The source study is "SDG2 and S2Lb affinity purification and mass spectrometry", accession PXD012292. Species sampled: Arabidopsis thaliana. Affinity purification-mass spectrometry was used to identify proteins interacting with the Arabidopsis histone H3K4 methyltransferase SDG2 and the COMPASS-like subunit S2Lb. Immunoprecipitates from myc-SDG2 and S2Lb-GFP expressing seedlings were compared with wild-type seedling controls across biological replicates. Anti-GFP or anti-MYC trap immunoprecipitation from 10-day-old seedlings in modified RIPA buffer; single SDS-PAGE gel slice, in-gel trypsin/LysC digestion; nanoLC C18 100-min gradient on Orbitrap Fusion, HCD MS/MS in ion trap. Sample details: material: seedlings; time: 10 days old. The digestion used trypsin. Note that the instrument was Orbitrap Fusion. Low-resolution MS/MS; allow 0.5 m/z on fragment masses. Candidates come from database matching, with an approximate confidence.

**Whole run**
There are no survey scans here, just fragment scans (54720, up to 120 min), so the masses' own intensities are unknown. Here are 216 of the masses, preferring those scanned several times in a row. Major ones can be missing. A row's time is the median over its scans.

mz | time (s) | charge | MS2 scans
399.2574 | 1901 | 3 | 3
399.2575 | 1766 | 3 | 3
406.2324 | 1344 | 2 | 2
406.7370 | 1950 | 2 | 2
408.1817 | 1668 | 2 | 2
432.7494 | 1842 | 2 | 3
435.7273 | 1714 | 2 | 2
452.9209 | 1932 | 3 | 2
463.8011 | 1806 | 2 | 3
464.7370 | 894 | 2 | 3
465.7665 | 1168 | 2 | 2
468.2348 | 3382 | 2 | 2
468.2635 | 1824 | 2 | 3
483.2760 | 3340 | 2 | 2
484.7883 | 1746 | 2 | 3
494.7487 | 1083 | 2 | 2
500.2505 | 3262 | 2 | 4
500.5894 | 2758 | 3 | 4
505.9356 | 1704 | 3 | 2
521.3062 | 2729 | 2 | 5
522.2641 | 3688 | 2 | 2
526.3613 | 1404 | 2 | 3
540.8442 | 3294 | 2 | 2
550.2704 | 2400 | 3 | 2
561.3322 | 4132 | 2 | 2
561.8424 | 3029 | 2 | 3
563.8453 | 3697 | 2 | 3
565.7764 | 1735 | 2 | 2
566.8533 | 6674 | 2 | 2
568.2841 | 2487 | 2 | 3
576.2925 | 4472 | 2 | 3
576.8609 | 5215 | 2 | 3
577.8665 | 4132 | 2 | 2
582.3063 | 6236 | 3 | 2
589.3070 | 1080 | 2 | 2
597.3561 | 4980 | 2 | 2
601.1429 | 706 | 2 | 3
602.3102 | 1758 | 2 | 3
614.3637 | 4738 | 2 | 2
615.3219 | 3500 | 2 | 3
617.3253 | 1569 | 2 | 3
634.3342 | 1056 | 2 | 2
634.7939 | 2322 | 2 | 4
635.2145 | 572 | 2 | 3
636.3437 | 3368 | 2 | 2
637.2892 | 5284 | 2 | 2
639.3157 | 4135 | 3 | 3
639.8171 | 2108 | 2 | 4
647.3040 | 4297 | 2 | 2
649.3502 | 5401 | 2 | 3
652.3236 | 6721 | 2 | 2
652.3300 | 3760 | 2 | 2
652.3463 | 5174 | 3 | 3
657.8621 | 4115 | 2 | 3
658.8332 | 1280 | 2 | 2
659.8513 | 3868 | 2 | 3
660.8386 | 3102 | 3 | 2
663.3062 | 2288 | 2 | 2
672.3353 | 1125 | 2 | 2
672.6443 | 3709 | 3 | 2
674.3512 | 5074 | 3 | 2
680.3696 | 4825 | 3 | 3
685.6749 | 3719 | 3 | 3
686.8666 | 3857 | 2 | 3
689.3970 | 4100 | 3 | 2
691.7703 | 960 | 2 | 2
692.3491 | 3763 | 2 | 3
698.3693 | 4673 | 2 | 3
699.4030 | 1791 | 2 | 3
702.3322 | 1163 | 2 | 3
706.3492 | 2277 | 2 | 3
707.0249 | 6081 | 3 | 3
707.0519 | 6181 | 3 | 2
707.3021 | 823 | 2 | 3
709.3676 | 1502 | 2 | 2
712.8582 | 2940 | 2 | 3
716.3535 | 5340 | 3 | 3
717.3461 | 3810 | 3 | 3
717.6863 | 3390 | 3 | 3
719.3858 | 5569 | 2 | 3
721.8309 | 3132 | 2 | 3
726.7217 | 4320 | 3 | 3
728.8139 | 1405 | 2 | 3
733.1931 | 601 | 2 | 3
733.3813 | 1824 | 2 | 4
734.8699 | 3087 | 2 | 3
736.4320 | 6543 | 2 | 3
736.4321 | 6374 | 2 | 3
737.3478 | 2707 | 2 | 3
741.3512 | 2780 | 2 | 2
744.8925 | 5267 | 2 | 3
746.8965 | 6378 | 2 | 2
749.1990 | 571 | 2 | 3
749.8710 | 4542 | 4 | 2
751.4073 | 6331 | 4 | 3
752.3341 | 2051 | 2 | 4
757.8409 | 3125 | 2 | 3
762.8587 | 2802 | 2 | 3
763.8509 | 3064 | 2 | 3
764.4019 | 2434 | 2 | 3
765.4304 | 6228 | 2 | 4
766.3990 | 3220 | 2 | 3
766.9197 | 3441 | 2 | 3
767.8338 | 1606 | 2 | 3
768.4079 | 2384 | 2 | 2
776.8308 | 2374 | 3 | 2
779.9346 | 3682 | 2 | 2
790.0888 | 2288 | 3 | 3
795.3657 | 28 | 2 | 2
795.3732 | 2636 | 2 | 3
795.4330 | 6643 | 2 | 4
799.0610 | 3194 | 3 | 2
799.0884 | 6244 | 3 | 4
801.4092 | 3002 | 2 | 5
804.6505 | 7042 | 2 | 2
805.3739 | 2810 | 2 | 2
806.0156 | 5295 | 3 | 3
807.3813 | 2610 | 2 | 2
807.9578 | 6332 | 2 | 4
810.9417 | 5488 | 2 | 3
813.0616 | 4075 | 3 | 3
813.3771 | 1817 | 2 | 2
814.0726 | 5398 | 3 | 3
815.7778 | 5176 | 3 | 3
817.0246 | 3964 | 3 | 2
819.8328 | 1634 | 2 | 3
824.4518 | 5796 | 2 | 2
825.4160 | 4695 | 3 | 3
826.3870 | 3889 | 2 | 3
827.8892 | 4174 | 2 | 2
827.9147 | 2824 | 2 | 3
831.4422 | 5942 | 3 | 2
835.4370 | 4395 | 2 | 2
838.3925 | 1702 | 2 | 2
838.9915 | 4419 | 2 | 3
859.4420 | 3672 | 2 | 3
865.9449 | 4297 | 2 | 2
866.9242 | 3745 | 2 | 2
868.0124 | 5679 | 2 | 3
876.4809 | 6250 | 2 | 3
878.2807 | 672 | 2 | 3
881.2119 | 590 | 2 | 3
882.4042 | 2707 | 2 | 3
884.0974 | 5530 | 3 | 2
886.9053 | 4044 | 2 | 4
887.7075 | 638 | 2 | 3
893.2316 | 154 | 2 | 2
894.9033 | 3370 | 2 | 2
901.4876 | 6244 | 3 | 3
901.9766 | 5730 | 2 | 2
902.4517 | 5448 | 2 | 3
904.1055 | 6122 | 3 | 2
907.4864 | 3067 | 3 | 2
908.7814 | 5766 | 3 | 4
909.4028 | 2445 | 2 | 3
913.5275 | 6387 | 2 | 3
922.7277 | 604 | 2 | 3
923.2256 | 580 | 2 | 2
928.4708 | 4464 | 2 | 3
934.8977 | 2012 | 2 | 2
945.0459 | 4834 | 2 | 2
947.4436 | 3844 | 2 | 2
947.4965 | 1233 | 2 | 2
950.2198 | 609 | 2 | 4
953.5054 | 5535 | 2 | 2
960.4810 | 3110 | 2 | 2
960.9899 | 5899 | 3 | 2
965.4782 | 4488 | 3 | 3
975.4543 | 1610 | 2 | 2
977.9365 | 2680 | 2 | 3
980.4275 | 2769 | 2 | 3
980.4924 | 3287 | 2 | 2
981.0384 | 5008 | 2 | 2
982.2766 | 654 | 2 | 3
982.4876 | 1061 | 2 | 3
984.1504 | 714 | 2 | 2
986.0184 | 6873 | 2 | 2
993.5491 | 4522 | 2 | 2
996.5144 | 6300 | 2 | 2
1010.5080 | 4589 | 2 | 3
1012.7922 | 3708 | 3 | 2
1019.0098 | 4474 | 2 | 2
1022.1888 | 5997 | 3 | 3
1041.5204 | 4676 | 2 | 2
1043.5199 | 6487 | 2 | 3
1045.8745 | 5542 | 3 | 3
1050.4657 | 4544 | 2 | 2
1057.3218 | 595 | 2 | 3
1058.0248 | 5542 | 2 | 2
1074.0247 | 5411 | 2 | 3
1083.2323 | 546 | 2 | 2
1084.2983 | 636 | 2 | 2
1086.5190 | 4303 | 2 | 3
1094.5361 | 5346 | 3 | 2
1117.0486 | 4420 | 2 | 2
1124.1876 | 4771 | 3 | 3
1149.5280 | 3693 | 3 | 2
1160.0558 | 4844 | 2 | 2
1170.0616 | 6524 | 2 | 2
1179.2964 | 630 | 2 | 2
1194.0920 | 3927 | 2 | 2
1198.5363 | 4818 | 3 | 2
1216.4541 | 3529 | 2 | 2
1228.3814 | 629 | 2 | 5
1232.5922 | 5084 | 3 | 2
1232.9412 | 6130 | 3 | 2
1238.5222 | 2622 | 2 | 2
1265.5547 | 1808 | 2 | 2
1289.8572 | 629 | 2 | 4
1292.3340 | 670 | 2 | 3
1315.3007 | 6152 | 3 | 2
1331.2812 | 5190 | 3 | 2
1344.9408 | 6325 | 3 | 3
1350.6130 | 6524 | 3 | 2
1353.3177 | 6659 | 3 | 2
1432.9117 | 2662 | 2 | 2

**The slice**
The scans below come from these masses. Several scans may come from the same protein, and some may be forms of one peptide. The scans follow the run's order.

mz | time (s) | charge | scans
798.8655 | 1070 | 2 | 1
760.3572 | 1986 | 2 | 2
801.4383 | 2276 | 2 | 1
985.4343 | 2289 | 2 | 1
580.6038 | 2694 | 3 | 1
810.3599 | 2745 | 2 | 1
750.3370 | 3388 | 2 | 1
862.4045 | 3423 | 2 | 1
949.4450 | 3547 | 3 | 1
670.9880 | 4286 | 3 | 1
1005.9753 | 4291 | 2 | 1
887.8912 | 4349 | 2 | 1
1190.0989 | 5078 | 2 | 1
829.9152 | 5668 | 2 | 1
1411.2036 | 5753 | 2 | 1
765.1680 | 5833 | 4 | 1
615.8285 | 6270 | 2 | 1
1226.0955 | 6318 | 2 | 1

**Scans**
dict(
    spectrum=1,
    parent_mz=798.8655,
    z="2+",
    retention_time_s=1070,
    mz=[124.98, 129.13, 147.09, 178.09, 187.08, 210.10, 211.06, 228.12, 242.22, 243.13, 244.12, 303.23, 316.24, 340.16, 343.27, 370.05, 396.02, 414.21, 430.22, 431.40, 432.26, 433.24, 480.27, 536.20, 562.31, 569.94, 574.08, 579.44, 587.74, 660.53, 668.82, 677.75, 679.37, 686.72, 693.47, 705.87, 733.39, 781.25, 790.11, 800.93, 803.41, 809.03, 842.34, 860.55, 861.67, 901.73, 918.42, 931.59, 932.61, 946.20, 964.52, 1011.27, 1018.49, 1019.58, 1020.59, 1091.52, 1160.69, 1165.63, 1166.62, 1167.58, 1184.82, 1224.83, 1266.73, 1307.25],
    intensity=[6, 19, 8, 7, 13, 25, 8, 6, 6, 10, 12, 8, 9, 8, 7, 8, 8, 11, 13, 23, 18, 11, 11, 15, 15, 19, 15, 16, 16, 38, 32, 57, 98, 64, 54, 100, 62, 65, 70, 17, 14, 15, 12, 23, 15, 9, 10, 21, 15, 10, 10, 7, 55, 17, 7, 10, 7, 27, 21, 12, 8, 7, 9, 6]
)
Peak labels: y(14)^2 at 705.87, prec-18^2 at 790.11, y(13)^2 at 677.75, y(10) at 1018.49, y(6) at 660.53, y(11) at 1165.63, y(3) at 431.40, y(8) at 860.55, b(13) at 1166.62, y(9) at 931.59, y(1)-18 at 129.13, b(5) at 432.26, y(10)+i at 1019.58, b(6) at 579.44, y(9)+i at 932.61, b(6)-17 at 562.31, y(8)+i at 861.67, b(2) at 187.08, b(3) at 244.12, b(13)+i at 1167.58, b(5)-18 at 414.21, y(12) at 1266.73, y(1) at 147.09
Peptide: ADGSTFSAEAGGDQRK
Est. probability: 0.99
Not ruled out: none

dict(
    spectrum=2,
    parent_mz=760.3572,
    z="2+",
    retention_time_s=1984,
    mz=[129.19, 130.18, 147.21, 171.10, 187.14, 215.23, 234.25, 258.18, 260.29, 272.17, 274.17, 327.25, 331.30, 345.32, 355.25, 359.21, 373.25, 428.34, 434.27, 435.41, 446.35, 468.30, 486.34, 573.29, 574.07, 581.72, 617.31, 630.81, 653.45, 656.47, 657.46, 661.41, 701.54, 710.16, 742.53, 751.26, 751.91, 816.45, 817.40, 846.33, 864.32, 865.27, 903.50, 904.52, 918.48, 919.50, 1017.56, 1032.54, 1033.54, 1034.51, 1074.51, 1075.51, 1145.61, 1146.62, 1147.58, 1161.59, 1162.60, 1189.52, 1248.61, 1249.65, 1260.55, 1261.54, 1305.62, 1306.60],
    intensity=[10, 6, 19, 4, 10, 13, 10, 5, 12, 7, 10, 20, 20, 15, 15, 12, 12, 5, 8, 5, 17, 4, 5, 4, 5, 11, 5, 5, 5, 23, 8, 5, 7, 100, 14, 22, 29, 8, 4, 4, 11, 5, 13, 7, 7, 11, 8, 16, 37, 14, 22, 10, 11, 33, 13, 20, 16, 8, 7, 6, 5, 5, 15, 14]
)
Peak labels: y(14)^2 at 710.16, y(6) at 656.47, prec-18^2 at 751.26, b(11) or y(10) at 1074.51, y(11) at 1161.59, y(3) at 331.30, y(1) at 147.21, y(4) or b(5) at 446.35, y(11)+i at 1162.60, y(13) at 1305.62, y(13)+i at 1306.60, b(2) at 215.23, y(8) at 903.50, y(2) at 260.29, b(4) at 359.21, b(9) at 864.32, y(1)-18 at 129.19, a(2) at 187.14, y(9) at 1017.56, y(7) at 816.45, b(12) at 1189.52, y(6)+i at 657.46, b(3) at 272.17, y(8)+i at 904.52, y(12) at 1248.61, y(12)+i at 1249.65, b(13) at 1260.55, y(13)^2 at 653.45, b(13)+i at 1261.54, b(7) at 617.31, b(9)+i at 865.27, y(7)+i at 817.40, b(9)-18 at 846.33
Peptide: TP[Oxidation]GSSGNSC[Carbamidomethyl]PIDALK
Est. probability: 0.90
Not ruled out: none

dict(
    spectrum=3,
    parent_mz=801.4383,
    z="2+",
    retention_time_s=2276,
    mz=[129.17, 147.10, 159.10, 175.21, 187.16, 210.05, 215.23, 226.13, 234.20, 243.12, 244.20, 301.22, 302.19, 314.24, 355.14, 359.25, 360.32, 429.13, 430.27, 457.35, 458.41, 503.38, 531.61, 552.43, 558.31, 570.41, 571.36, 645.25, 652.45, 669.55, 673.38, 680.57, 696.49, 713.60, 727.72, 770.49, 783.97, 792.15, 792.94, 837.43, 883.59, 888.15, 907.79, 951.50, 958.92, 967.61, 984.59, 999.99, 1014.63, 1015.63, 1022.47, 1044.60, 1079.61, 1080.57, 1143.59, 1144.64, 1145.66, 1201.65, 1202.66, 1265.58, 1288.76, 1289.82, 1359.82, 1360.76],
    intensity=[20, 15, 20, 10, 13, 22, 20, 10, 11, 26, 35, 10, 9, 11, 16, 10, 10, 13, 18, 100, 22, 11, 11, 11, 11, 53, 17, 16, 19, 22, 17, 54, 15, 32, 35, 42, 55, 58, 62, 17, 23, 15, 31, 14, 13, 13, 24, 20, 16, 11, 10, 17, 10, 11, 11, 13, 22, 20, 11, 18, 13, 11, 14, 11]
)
Peak labels: y(4) at 457.35, prec-18^2 at 792.15, y(13)^2 at 680.57, y(5) at 570.41, y(7) at 770.49, b(2) at 243.12, y(9) at 984.59, y(8) at 883.59, b(11) at 1145.66, y(4)+i at 458.41, y(6) at 669.55, y(1)-18 at 129.17, y(11) at 1201.65, a(2) at 215.23, y(6)-17 at 652.45, a(5) at 430.27, y(5)+i at 571.36, y(1) at 147.10, y(13) at 1359.82, y(10) at 1144.64, y(12) at 1288.76, y(9)-17 at 967.61, y(12)+i at 1289.82, y(5)-18 at 552.43, y(11)+i at 1202.66, b(3) at 314.24, y(13)+i at 1360.76
Peptide: LEASGC[Carbamidomethyl]TLTVLPGRK
Est. probability: 0.99
Not ruled out: none

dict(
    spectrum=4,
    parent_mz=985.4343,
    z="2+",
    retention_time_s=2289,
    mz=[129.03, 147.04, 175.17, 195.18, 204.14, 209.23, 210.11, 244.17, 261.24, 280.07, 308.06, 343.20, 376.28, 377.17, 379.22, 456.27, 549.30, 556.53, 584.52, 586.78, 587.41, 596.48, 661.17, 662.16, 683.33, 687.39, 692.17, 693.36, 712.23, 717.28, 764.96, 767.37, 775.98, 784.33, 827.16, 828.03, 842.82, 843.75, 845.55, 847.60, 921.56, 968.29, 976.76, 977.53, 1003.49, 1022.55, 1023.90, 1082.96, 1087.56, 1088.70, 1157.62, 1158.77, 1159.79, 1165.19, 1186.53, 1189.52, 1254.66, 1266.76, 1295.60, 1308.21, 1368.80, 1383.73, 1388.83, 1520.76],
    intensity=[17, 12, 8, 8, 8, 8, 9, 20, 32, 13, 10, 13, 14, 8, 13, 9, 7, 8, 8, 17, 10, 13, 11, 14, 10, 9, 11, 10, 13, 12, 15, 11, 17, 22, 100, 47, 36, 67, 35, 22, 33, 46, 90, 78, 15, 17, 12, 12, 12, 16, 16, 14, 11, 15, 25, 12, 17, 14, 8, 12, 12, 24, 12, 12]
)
Peak labels: prec-18^2 at 976.76, b(7) at 845.55, y(2) at 261.24, b(10) at 1186.53, y(12) at 1383.73, y(7) at 784.33, y(2)-17 at 244.17, y(11) at 1254.66, y(1)-18 at 129.03, y(3) at 376.28, b(3) at 379.22, a(2) at 280.07, y(5) at 596.48, y(1) at 147.04, b(9) at 1087.56, y(13) at 1520.76, y(7)-17 at 767.37, b(5) at 587.41, b(2) at 308.06, y(6) at 683.33
Peptide: C[Carbamidomethyl]FAAHEEEIVTSGYDNK
Est. probability: 0.99
Not ruled out: none

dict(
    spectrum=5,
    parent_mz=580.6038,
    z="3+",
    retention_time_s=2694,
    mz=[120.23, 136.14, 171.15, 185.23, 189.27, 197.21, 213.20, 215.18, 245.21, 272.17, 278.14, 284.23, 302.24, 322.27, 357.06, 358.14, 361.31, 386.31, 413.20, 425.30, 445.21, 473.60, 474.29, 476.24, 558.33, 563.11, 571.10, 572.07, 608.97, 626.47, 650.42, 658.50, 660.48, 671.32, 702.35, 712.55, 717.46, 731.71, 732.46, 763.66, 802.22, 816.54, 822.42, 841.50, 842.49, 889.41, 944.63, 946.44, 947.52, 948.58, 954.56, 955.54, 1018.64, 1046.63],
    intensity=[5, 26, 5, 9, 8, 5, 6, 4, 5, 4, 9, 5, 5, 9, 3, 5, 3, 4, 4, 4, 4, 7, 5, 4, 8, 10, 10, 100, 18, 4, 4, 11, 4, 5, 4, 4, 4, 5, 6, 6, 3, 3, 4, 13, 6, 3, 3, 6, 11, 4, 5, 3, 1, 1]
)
Peak labels: Y immonium at 136.14, y(11)^2 at 608.97, y(12)^2 at 658.50, b(6)-18 at 563.11, y(2) at 322.27, b(3) at 278.14, y(8) at 946.44, F immonium at 120.23, b(4) at 425.30, y(7) at 889.41
Peptide: GGYFVGNVGPAHM[Oxidation]DFR
Est. probability: 0.99
Not ruled out: none

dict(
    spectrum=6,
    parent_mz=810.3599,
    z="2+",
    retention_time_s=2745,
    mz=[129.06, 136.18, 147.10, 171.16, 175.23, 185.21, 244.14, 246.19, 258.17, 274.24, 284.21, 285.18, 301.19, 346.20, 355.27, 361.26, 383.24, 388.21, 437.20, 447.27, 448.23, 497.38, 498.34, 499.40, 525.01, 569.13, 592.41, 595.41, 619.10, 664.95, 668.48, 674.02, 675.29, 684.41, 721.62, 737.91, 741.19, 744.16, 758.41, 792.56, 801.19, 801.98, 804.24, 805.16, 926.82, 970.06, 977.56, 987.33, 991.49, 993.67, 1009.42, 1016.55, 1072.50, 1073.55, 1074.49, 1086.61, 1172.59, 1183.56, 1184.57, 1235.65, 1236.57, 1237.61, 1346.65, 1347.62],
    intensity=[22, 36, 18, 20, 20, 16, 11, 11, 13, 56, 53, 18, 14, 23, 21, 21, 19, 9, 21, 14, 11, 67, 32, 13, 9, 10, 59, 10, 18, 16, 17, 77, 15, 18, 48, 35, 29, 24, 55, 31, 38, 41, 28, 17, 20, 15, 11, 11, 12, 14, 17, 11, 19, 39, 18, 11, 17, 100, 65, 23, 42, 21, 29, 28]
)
Peak labels: y(9) at 1183.56, y(10)^2 at 674.02, y(9)+i at 1184.57, y(9)^2 at 592.41, b(2) at 274.24, prec-18^2 at 801.19, Y immonium at 136.18, y(10) at 1346.65, y(10)+i at 1347.62, y(2) at 361.26, b(3) at 437.20, y(1) at 175.23, y(5) at 684.41, a(2) at 246.19, y(8) at 1086.61
Peptide: IC[Carbamidomethyl]YPC[Carbamidomethyl]LEGHEWR
Est. probability: 0.99
Not ruled out: none

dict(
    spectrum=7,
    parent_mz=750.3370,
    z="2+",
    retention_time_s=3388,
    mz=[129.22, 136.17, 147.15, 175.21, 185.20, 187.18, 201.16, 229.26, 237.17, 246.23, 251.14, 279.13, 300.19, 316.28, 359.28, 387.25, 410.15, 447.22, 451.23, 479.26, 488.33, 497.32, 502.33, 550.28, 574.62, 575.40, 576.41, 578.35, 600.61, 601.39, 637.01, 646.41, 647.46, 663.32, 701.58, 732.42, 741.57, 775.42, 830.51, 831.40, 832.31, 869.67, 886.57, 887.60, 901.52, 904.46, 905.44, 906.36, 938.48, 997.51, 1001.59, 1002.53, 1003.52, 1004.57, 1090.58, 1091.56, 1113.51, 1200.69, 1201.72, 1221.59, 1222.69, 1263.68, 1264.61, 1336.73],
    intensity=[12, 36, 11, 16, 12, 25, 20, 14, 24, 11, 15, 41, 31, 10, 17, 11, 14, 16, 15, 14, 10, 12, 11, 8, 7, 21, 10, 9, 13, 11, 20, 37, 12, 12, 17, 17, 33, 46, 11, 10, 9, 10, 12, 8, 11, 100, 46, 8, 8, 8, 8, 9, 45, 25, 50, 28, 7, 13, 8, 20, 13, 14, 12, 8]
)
Peak labels: y(8) at 904.46, y(10) at 1090.58, y(8)+i at 905.44, y(7) at 775.42, y(9) at 1003.52, b(2) at 279.13, y(6) at 646.41, prec-18^2 at 741.57, y(10)+i at 1091.56, y(9)+i at 1004.57, y(5) at 575.40, y(11) at 1221.59, y(3) at 359.28, y(1) at 175.21, a(2) at 251.14, b(4)-18 at 479.26, b(3) at 410.15, y(2)-17 at 229.26, y(11)+i at 1222.69, y(6)+i at 647.46, b(4) at 497.32, y(9)^2 at 502.33, y(2) at 246.23, y(4) at 488.33, y(5)+i at 576.41, b(5)-18 at 578.35, y(12) at 1336.73, a(10) at 1113.51
Peptide: YDMSVEEASELAR
Est. probability: 0.99
Not ruled out: none

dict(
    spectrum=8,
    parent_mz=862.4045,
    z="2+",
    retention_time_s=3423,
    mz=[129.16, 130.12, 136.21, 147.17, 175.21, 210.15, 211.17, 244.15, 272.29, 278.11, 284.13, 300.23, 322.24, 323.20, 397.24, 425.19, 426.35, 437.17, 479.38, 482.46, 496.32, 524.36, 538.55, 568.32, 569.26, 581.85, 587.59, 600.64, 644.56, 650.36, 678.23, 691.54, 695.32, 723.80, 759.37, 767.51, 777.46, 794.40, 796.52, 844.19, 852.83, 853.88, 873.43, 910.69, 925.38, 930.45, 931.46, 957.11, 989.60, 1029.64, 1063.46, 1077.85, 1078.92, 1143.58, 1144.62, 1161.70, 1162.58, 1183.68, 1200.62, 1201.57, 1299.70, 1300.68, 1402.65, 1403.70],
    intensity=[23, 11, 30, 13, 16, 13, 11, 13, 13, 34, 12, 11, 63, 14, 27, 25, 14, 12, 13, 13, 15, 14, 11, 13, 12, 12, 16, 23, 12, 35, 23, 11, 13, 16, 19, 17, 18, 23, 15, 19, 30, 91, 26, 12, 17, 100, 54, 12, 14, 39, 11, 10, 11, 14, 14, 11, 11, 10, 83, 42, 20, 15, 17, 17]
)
Against scan 5, this peptide measures about 16.00 Da lighter. Shared peaks include scan 5's b(3), b(4) and y(2). Shifted by that mass, divided by the ion's charge: scan 5's y(7) to 873.43, y(8) to 930.45, y(12)^2 to 650.36.
Peak labels: y(8) at 930.45, prec-18^2 at 853.88, y(11) at 1200.62, y(2) at 322.24, y(8)+i at 931.46, y(11)+i at 1201.57, y(9) at 1029.64, y(12)^2 at 650.36, b(3) at 278.11, Y immonium at 136.21, a(4) at 397.24, y(7) at 873.43, b(4) at 425.19, b(7)-17 at 678.23, b(8) at 794.40, y(12) at 1299.70, y(6)-17 at 759.37, b(8)-17 at 777.46, b(14) at 1402.65, b(14)+i at 1403.70, y(1) at 175.21, y(13)^2 at 723.80, a(5) at 496.32, y(12)+i at 1300.68, y(10) at 1143.58, b(5) at 524.36, y(4) at 568.32, b(7) at 695.32, y(3) at 437.17, b(13)^2 at 644.56
Peptide: GGYFVGNVGPAHMDFR
Est. probability: 0.99
Not ruled out: none

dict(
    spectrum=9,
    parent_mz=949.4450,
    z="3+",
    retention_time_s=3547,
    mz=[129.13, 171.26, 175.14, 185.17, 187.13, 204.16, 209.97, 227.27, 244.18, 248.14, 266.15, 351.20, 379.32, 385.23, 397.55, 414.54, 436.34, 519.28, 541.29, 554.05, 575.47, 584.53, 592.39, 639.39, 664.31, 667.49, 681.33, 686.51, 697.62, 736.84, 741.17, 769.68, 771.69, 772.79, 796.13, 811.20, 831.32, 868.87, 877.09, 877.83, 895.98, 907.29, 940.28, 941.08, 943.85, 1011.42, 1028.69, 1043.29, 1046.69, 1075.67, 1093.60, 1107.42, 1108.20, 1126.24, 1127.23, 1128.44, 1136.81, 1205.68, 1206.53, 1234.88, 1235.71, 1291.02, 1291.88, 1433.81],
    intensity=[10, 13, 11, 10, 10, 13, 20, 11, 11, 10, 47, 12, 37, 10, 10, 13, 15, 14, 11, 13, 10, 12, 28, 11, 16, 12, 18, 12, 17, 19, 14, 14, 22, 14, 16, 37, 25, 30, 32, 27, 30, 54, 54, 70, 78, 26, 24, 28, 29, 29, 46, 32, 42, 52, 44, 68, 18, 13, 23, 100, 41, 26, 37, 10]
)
Peak labels: y(24)^2 at 1234.88, prec-18^3 at 943.85, y(21)^2 at 1128.44, b(3) at 266.15, y(10) at 1093.60, b(4) at 379.32, b(23)^2 at 1107.42, y(20)^2 at 1046.69, b(7) at 592.39, b(18)^2 at 877.83, y(25)^2 at 1291.02, y(23)^2 at 1206.53, b(5) at 436.34, y(4) at 519.28, y(1) at 175.14, b(3)-18 at 248.14, b(2) at 129.13
Peptide: GAHLGGVYGLGFADDSHVVSSGEDAC[Carbamidomethyl]IR
Est. probability: 0.90
Not ruled out: none

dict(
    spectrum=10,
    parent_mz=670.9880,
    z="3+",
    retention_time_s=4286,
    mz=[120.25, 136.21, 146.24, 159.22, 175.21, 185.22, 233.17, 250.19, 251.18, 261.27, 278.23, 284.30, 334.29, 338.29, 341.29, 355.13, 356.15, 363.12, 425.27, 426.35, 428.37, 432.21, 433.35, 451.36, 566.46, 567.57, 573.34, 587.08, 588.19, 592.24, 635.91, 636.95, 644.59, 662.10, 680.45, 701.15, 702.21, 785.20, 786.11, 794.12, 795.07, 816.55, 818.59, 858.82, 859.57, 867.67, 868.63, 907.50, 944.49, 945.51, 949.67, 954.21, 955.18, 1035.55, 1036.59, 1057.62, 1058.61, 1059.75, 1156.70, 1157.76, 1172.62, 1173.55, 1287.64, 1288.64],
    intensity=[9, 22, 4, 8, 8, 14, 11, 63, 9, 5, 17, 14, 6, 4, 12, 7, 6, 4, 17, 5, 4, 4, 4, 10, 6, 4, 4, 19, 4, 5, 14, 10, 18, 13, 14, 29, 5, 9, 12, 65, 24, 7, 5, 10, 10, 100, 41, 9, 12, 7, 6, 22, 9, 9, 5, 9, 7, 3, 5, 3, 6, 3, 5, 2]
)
Peak labels: y(13)^2 at 867.67, y(12)^2 at 794.12, a(2) at 250.19, y(11)^2 at 701.15, Y immonium at 136.21, y(9)^2 at 587.08, y(10)^2 at 644.59, b(3) at 425.27, b(2) at 278.23, y(5) at 680.45, y(3) at 451.36, F immonium at 120.25, y(12)-18^2 at 785.20, y(7) at 907.50, y(8) at 1035.55, W immonium at 159.22, y(1) at 175.21, y(4) at 566.46, y(9) at 1172.62, y(10) at 1287.64, b(2)-17 at 261.27, y(8)+i at 1036.59, b(3)+i at 426.35, y(2) at 338.29, y(9)+i at 1173.55, y(10)+i at 1288.64
Peptide: NYFWLDHQNLNDIYR
Est. probability: 0.99
Not ruled out: none

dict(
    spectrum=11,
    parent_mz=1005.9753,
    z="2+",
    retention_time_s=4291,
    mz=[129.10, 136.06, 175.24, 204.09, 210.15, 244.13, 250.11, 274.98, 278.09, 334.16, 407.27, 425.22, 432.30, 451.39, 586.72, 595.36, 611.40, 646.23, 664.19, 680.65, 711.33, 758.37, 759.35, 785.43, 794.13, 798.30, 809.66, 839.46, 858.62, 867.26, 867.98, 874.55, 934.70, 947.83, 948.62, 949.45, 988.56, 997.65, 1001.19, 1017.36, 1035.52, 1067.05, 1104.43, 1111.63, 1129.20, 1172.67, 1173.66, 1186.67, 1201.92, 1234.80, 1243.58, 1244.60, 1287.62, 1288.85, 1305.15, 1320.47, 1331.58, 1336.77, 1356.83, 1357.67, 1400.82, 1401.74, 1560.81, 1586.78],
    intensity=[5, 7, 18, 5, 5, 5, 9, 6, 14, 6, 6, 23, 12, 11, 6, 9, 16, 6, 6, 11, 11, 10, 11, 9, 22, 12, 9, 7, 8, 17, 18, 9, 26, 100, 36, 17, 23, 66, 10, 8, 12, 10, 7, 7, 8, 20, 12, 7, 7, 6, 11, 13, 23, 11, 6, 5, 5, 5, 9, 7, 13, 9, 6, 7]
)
The same neutral mass as scan 10, at another charge and at about the same time. Shared peaks include that scan's b(2), b(3), y(1), y(3), y(8), y(9), y(10) and y(12)^2.
Peak labels: b(3) at 425.22, y(10) at 1287.62, y(12)^2 at 794.13, y(9) at 1172.67, y(1) at 175.24, b(4) at 611.40, b(2) at 278.09, y(11) at 1400.82, y(9)+i at 1173.66, y(8) at 1035.52, y(3) at 451.39, a(2) at 250.11, y(11)+i at 1401.74, y(13)-18^2 at 858.62, Y immonium at 136.06, y(12) at 1586.78, b(6) at 839.46, b(12) at 1560.81, b(3)-18 at 407.27, b(10) at 1331.58
Peptide: NYFWLDHQNLNDIYR
Est. probability: 0.99
Not ruled out: none

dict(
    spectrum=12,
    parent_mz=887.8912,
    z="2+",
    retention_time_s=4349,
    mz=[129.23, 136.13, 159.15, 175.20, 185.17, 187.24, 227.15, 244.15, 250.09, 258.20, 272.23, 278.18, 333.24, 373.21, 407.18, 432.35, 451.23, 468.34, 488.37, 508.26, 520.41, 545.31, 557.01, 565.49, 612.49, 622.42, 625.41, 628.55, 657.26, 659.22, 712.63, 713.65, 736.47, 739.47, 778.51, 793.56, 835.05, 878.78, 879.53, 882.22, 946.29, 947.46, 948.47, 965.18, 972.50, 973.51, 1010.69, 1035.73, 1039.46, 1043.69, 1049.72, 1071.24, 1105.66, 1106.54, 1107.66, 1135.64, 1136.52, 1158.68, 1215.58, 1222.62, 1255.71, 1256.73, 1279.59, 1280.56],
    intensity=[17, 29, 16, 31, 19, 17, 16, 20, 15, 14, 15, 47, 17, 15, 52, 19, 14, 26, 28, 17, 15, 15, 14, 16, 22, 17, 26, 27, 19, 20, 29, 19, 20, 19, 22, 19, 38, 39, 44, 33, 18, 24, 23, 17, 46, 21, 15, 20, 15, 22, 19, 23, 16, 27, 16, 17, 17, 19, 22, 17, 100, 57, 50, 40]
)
Peak labels: y(11) at 1279.59, y(8) at 972.50, y(11)+i at 1280.56, prec-18^2 at 878.78, y(1) at 175.20, Y immonium at 136.13, y(5) at 625.41, a(5) at 468.34, y(8)+i at 973.51, b(2) at 129.23, y(9) at 1135.64, b(4) at 333.24, y(10) at 1222.62, b(7)-18 at 622.42, y(2)-18 at 272.23, b(3)-18 at 258.20
Peptide: GAFGYGSYFSLSTM[Oxidation]DR
Est. probability: 0.99
Not ruled out: none

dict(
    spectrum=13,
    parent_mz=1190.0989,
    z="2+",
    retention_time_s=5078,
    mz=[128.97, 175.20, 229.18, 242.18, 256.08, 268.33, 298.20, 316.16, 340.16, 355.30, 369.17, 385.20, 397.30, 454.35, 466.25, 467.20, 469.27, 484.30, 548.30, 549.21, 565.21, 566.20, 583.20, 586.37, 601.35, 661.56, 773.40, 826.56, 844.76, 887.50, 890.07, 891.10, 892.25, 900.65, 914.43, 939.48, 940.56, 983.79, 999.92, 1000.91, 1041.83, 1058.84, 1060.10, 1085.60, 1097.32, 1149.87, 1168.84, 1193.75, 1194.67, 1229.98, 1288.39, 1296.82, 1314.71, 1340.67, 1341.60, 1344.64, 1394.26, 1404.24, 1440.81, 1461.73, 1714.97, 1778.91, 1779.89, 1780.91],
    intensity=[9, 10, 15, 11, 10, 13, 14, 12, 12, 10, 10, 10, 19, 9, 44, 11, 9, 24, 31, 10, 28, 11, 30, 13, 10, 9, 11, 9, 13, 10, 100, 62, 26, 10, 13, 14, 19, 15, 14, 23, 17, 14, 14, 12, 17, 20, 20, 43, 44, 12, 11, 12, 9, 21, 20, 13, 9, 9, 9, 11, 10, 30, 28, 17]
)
Peak labels: y(15)^2 at 890.07, y(10) at 1193.75, y(4) at 548.30, b(6)-18 at 583.20, y(15) at 1778.91, y(15)+i at 1779.89, b(5)-18 at 484.30, y(11) at 1340.67, y(11)+i at 1341.60, b(4)-18 at 397.30, b(9) at 940.56, b(2) at 229.18, y(16)^2 at 939.48, b(3)-18 at 298.20, b(3) at 316.16, y(1) at 175.20, y(4)+i at 549.21, b(6) at 601.35
Peptide: VESVSVPLEVM[Oxidation]PSGQFEPLYR
Est. probability: 0.90
Not ruled out: none

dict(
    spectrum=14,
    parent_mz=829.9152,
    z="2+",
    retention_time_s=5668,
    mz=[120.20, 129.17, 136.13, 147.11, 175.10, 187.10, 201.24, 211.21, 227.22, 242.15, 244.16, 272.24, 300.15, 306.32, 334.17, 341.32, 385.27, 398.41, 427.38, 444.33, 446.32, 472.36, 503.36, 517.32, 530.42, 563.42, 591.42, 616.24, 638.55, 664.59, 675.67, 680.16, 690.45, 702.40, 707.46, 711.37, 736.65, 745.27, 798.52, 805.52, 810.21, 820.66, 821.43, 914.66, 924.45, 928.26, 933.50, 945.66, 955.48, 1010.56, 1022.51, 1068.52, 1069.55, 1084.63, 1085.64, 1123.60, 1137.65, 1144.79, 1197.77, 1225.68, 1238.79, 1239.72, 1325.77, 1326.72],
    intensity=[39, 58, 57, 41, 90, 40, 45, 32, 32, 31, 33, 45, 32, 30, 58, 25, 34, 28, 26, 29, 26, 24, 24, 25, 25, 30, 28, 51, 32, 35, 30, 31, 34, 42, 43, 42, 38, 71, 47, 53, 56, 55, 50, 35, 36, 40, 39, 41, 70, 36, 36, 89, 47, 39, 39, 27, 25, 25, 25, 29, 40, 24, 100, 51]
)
Peak labels: y(11) at 1325.77, y(1) at 175.10, y(8) at 1068.52, y(7) at 955.48, b(2) at 334.17, Y immonium at 136.13, prec-18^2 at 820.66, y(11)+i at 1326.72, y(8)+i at 1069.55, y(2) at 272.24, y(5) at 711.37, y(10) at 1238.79, y(3) at 385.27, a(2) at 306.32, b(5) or y(9)^2 at 591.42, y(4)-18 at 530.42, y(10)+i at 1239.72
Peptide: FWSGLLEDYYLPR
Est. probability: 0.99
Not ruled out: none

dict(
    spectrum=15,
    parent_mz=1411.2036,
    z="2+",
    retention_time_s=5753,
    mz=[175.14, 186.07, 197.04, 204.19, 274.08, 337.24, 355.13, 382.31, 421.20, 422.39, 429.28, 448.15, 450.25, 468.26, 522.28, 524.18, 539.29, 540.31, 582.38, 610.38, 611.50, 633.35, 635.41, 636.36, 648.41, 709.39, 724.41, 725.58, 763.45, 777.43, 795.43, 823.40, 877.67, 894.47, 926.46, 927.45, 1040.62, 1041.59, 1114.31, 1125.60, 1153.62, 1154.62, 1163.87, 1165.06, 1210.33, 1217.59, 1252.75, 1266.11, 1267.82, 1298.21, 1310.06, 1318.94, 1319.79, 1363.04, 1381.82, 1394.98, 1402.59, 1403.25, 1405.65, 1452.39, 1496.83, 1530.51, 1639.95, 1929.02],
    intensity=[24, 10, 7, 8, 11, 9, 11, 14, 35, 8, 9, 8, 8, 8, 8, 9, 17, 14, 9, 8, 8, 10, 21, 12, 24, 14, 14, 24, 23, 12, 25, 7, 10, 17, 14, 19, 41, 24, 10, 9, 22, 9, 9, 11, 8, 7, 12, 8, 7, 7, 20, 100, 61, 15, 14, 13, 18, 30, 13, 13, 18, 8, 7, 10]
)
Peak labels: y(24)^2 at 1318.94, y(8) at 1040.62, y(3) or b(5)-18 at 421.20, b(9) at 795.43, y(8)+i at 1041.59, y(1) at 175.14, y(5) at 648.41, y(6) at 763.45, y(9) at 1153.62, b(7)-18 at 635.41, y(12) at 1496.83, b(10) at 894.47, y(7) at 926.46, y(11) at 1381.82, b(6) at 540.31, b(4) at 382.31, b(8) at 724.41, b(9)-18 at 777.43, y(10) at 1252.75, y(2) at 274.08, b(2) at 186.07, y(9)+i at 1154.62, b(6)-18 at 522.28
Peptide: GQPVGTLAAVDNTTDEVLNYDQVFVR
Est. probability: 0.99
Not ruled out: none

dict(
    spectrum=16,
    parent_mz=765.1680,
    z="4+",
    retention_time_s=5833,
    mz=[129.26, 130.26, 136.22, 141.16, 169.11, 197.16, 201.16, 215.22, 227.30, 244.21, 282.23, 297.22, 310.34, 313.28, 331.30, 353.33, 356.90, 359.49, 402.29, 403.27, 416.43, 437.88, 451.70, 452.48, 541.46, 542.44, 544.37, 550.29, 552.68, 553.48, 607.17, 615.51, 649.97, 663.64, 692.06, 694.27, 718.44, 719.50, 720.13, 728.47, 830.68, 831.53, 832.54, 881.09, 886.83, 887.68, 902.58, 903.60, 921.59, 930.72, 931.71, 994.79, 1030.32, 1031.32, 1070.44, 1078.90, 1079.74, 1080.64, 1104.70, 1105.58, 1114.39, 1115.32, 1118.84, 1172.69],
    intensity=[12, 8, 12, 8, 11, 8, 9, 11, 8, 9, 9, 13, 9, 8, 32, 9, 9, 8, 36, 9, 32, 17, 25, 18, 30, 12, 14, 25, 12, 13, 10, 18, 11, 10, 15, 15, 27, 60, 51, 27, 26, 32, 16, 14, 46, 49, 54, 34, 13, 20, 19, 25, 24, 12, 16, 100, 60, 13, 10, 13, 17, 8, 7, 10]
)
Peak labels: y(20)^2 at 1078.90, y(20)^3 at 719.50, b(10) at 902.58, y(16)^2 at 886.83, b(10)+i at 903.60, b(9)^2 at 416.43, b(9) at 831.53, y(3) at 331.30, y(5) at 541.46, b(8) at 718.44, y(15)^2 at 830.68, b(6) at 550.29, y(18)^2 at 994.79, y(19)^2 at 1030.32, y(17)^2 at 930.72, y(21)^2 at 1114.39, b(9)+i at 832.54, y(17)-18^2 at 921.59, y(5)+i at 542.44, b(2) or y(1)-18 at 129.26, y(12)^2 at 649.97, y(18)^3 at 663.64, y(3)-18 at 313.28
Peptide: GAGHQVPALAPAQSLTLFSHFISSVPLPSK
Est. probability: 0.90
Not ruled out: none

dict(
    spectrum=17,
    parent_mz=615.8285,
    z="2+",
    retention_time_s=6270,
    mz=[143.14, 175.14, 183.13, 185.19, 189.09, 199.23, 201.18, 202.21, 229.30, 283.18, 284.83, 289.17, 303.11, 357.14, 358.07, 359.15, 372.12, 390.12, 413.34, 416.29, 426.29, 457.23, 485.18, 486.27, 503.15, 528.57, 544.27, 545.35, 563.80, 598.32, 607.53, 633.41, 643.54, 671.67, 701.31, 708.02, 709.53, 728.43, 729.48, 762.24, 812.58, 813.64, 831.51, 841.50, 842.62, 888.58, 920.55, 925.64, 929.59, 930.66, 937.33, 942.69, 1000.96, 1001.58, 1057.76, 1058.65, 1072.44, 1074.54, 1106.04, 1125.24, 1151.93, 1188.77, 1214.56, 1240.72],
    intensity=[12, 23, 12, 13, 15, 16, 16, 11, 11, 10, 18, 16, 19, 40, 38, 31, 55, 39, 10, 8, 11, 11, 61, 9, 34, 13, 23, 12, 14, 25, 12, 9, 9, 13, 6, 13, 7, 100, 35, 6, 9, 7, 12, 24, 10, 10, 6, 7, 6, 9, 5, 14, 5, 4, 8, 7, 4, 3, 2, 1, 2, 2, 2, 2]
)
Peak labels: y(6) at 728.43, b(4)-18 at 485.18, b(3)-18 at 372.12, b(3) at 390.12, y(6)+i at 729.48, b(4) at 503.15, b(5)-18 or y(5)-17 at 598.32, y(7) at 841.50, y(4) at 544.27, y(1) at 175.14, y(2) at 303.11, b(2) at 289.17, y(8) at 942.69, y(7)+i at 842.62, b(4)-18+i at 486.27, y(3) at 416.29, y(8)-17 at 925.64
Peptide: [Acetyl]-MDTLIAQLQR
Est. probability: 0.99
Not ruled out: none

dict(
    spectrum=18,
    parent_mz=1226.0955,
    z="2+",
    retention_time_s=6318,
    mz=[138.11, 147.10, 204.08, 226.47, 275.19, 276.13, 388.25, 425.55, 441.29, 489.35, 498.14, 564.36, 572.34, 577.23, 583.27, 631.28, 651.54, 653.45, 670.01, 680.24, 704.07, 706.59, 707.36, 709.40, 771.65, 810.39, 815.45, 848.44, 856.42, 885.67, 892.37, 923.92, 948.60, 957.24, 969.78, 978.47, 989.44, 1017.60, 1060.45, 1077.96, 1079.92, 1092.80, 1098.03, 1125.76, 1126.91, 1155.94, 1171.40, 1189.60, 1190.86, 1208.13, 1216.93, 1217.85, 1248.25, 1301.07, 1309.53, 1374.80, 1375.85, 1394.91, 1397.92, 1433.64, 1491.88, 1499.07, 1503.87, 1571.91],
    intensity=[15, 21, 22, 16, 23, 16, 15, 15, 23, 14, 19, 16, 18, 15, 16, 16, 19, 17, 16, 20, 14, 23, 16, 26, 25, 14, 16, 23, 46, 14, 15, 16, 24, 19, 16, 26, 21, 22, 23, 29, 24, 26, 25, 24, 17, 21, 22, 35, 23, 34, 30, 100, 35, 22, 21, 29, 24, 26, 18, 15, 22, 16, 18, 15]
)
Peak labels: y(8) at 856.42, y(11) at 1189.60, prec-18^2 at 1216.93, y(13) at 1374.80, y(7) at 709.40, b(10) at 948.60, y(22)^2 at 1125.76, y(13)+i at 1375.85, b(11)-17 at 1060.45, y(3) at 275.19, y(2) at 204.08, y(1) at 147.10, y(14) at 1503.87, b(9)-18 at 815.45, y(4) at 388.25, y(5) at 489.35
Peptide: NSGLGGLSFDEGQFSVFGYTIAGK
Est. probability: 0.99
Not ruled out: none

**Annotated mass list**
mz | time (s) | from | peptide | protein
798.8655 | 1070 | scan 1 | ADGSTFSAEAGGDQRK | CYP37
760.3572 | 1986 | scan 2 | TP[Oxidation]GSSGNSC[Carbamidomethyl]PIDALK | AZI1
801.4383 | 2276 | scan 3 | LEASGC[Carbamidomethyl]TLTVLPGRK | RPL15
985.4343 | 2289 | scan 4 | C[Carbamidomethyl]FAAHEEEIVTSGYDNK | AIP1-2
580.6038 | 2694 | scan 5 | GGYFVGNVGPAHM[Oxidation]DFR | CINV1
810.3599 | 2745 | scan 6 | IC[Carbamidomethyl]YPC[Carbamidomethyl]LEGHEWR | CINV1
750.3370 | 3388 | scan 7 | YDMSVEEASELAR | PBE1
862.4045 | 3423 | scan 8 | GGYFVGNVGPAHMDFR | CINV1
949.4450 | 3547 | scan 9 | GAHLGGVYGLGFADDSHVVSSGEDAC[Carbamidomethyl]IR | AIP1-2
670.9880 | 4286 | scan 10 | NYFWLDHQNLNDIYR | CINV1
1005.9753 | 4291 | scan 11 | NYFWLDHQNLNDIYR | CINV1
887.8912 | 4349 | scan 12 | GAFGYGSYFSLSTM[Oxidation]DR | PBD1 (or a close relative)
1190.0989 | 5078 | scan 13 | VESVSVPLEVM[Oxidation]PSGQFEPLYR | CYP37
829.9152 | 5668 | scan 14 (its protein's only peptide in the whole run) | FWSGLLEDYYLPR | NAGLU (rests on one peptide)
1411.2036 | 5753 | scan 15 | GQPVGTLAAVDNTTDEVLNYDQVFVR | CINV1
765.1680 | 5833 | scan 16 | GAGHQVPALAPAQSLTLFSHFISSVPLPSK | SCPL35
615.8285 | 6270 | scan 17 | [Acetyl]-MDTLIAQLQR | AHP3
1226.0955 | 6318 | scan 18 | NSGLGGLSFDEGQFSVFGYTIAGK | CYP37

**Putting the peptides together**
- Scans 1, 13 and 18: 3 peptides of Peptidyl-prolyl cis-trans isomerase CYP37, chloroplastic (CYP37, P82869). These scans cover residues 274-289, 339-359 and 406-429 of its 466 residues.
- Scans 4 and 9: 2 peptides of Actin-interacting protein 1-2 (AIP1-2, Q9LV35). These scans cover residues 372-388 and 575-602 of its 609 residues.
- Scans 5, 6, 8, 10, 11 and 15: 4 peptides of Alkaline/neutral invertase CINV1 (CINV1, Q9LQF2). These scans cover residues 101-126, 316-330, 363-378 and 420-431 of its 551 residues.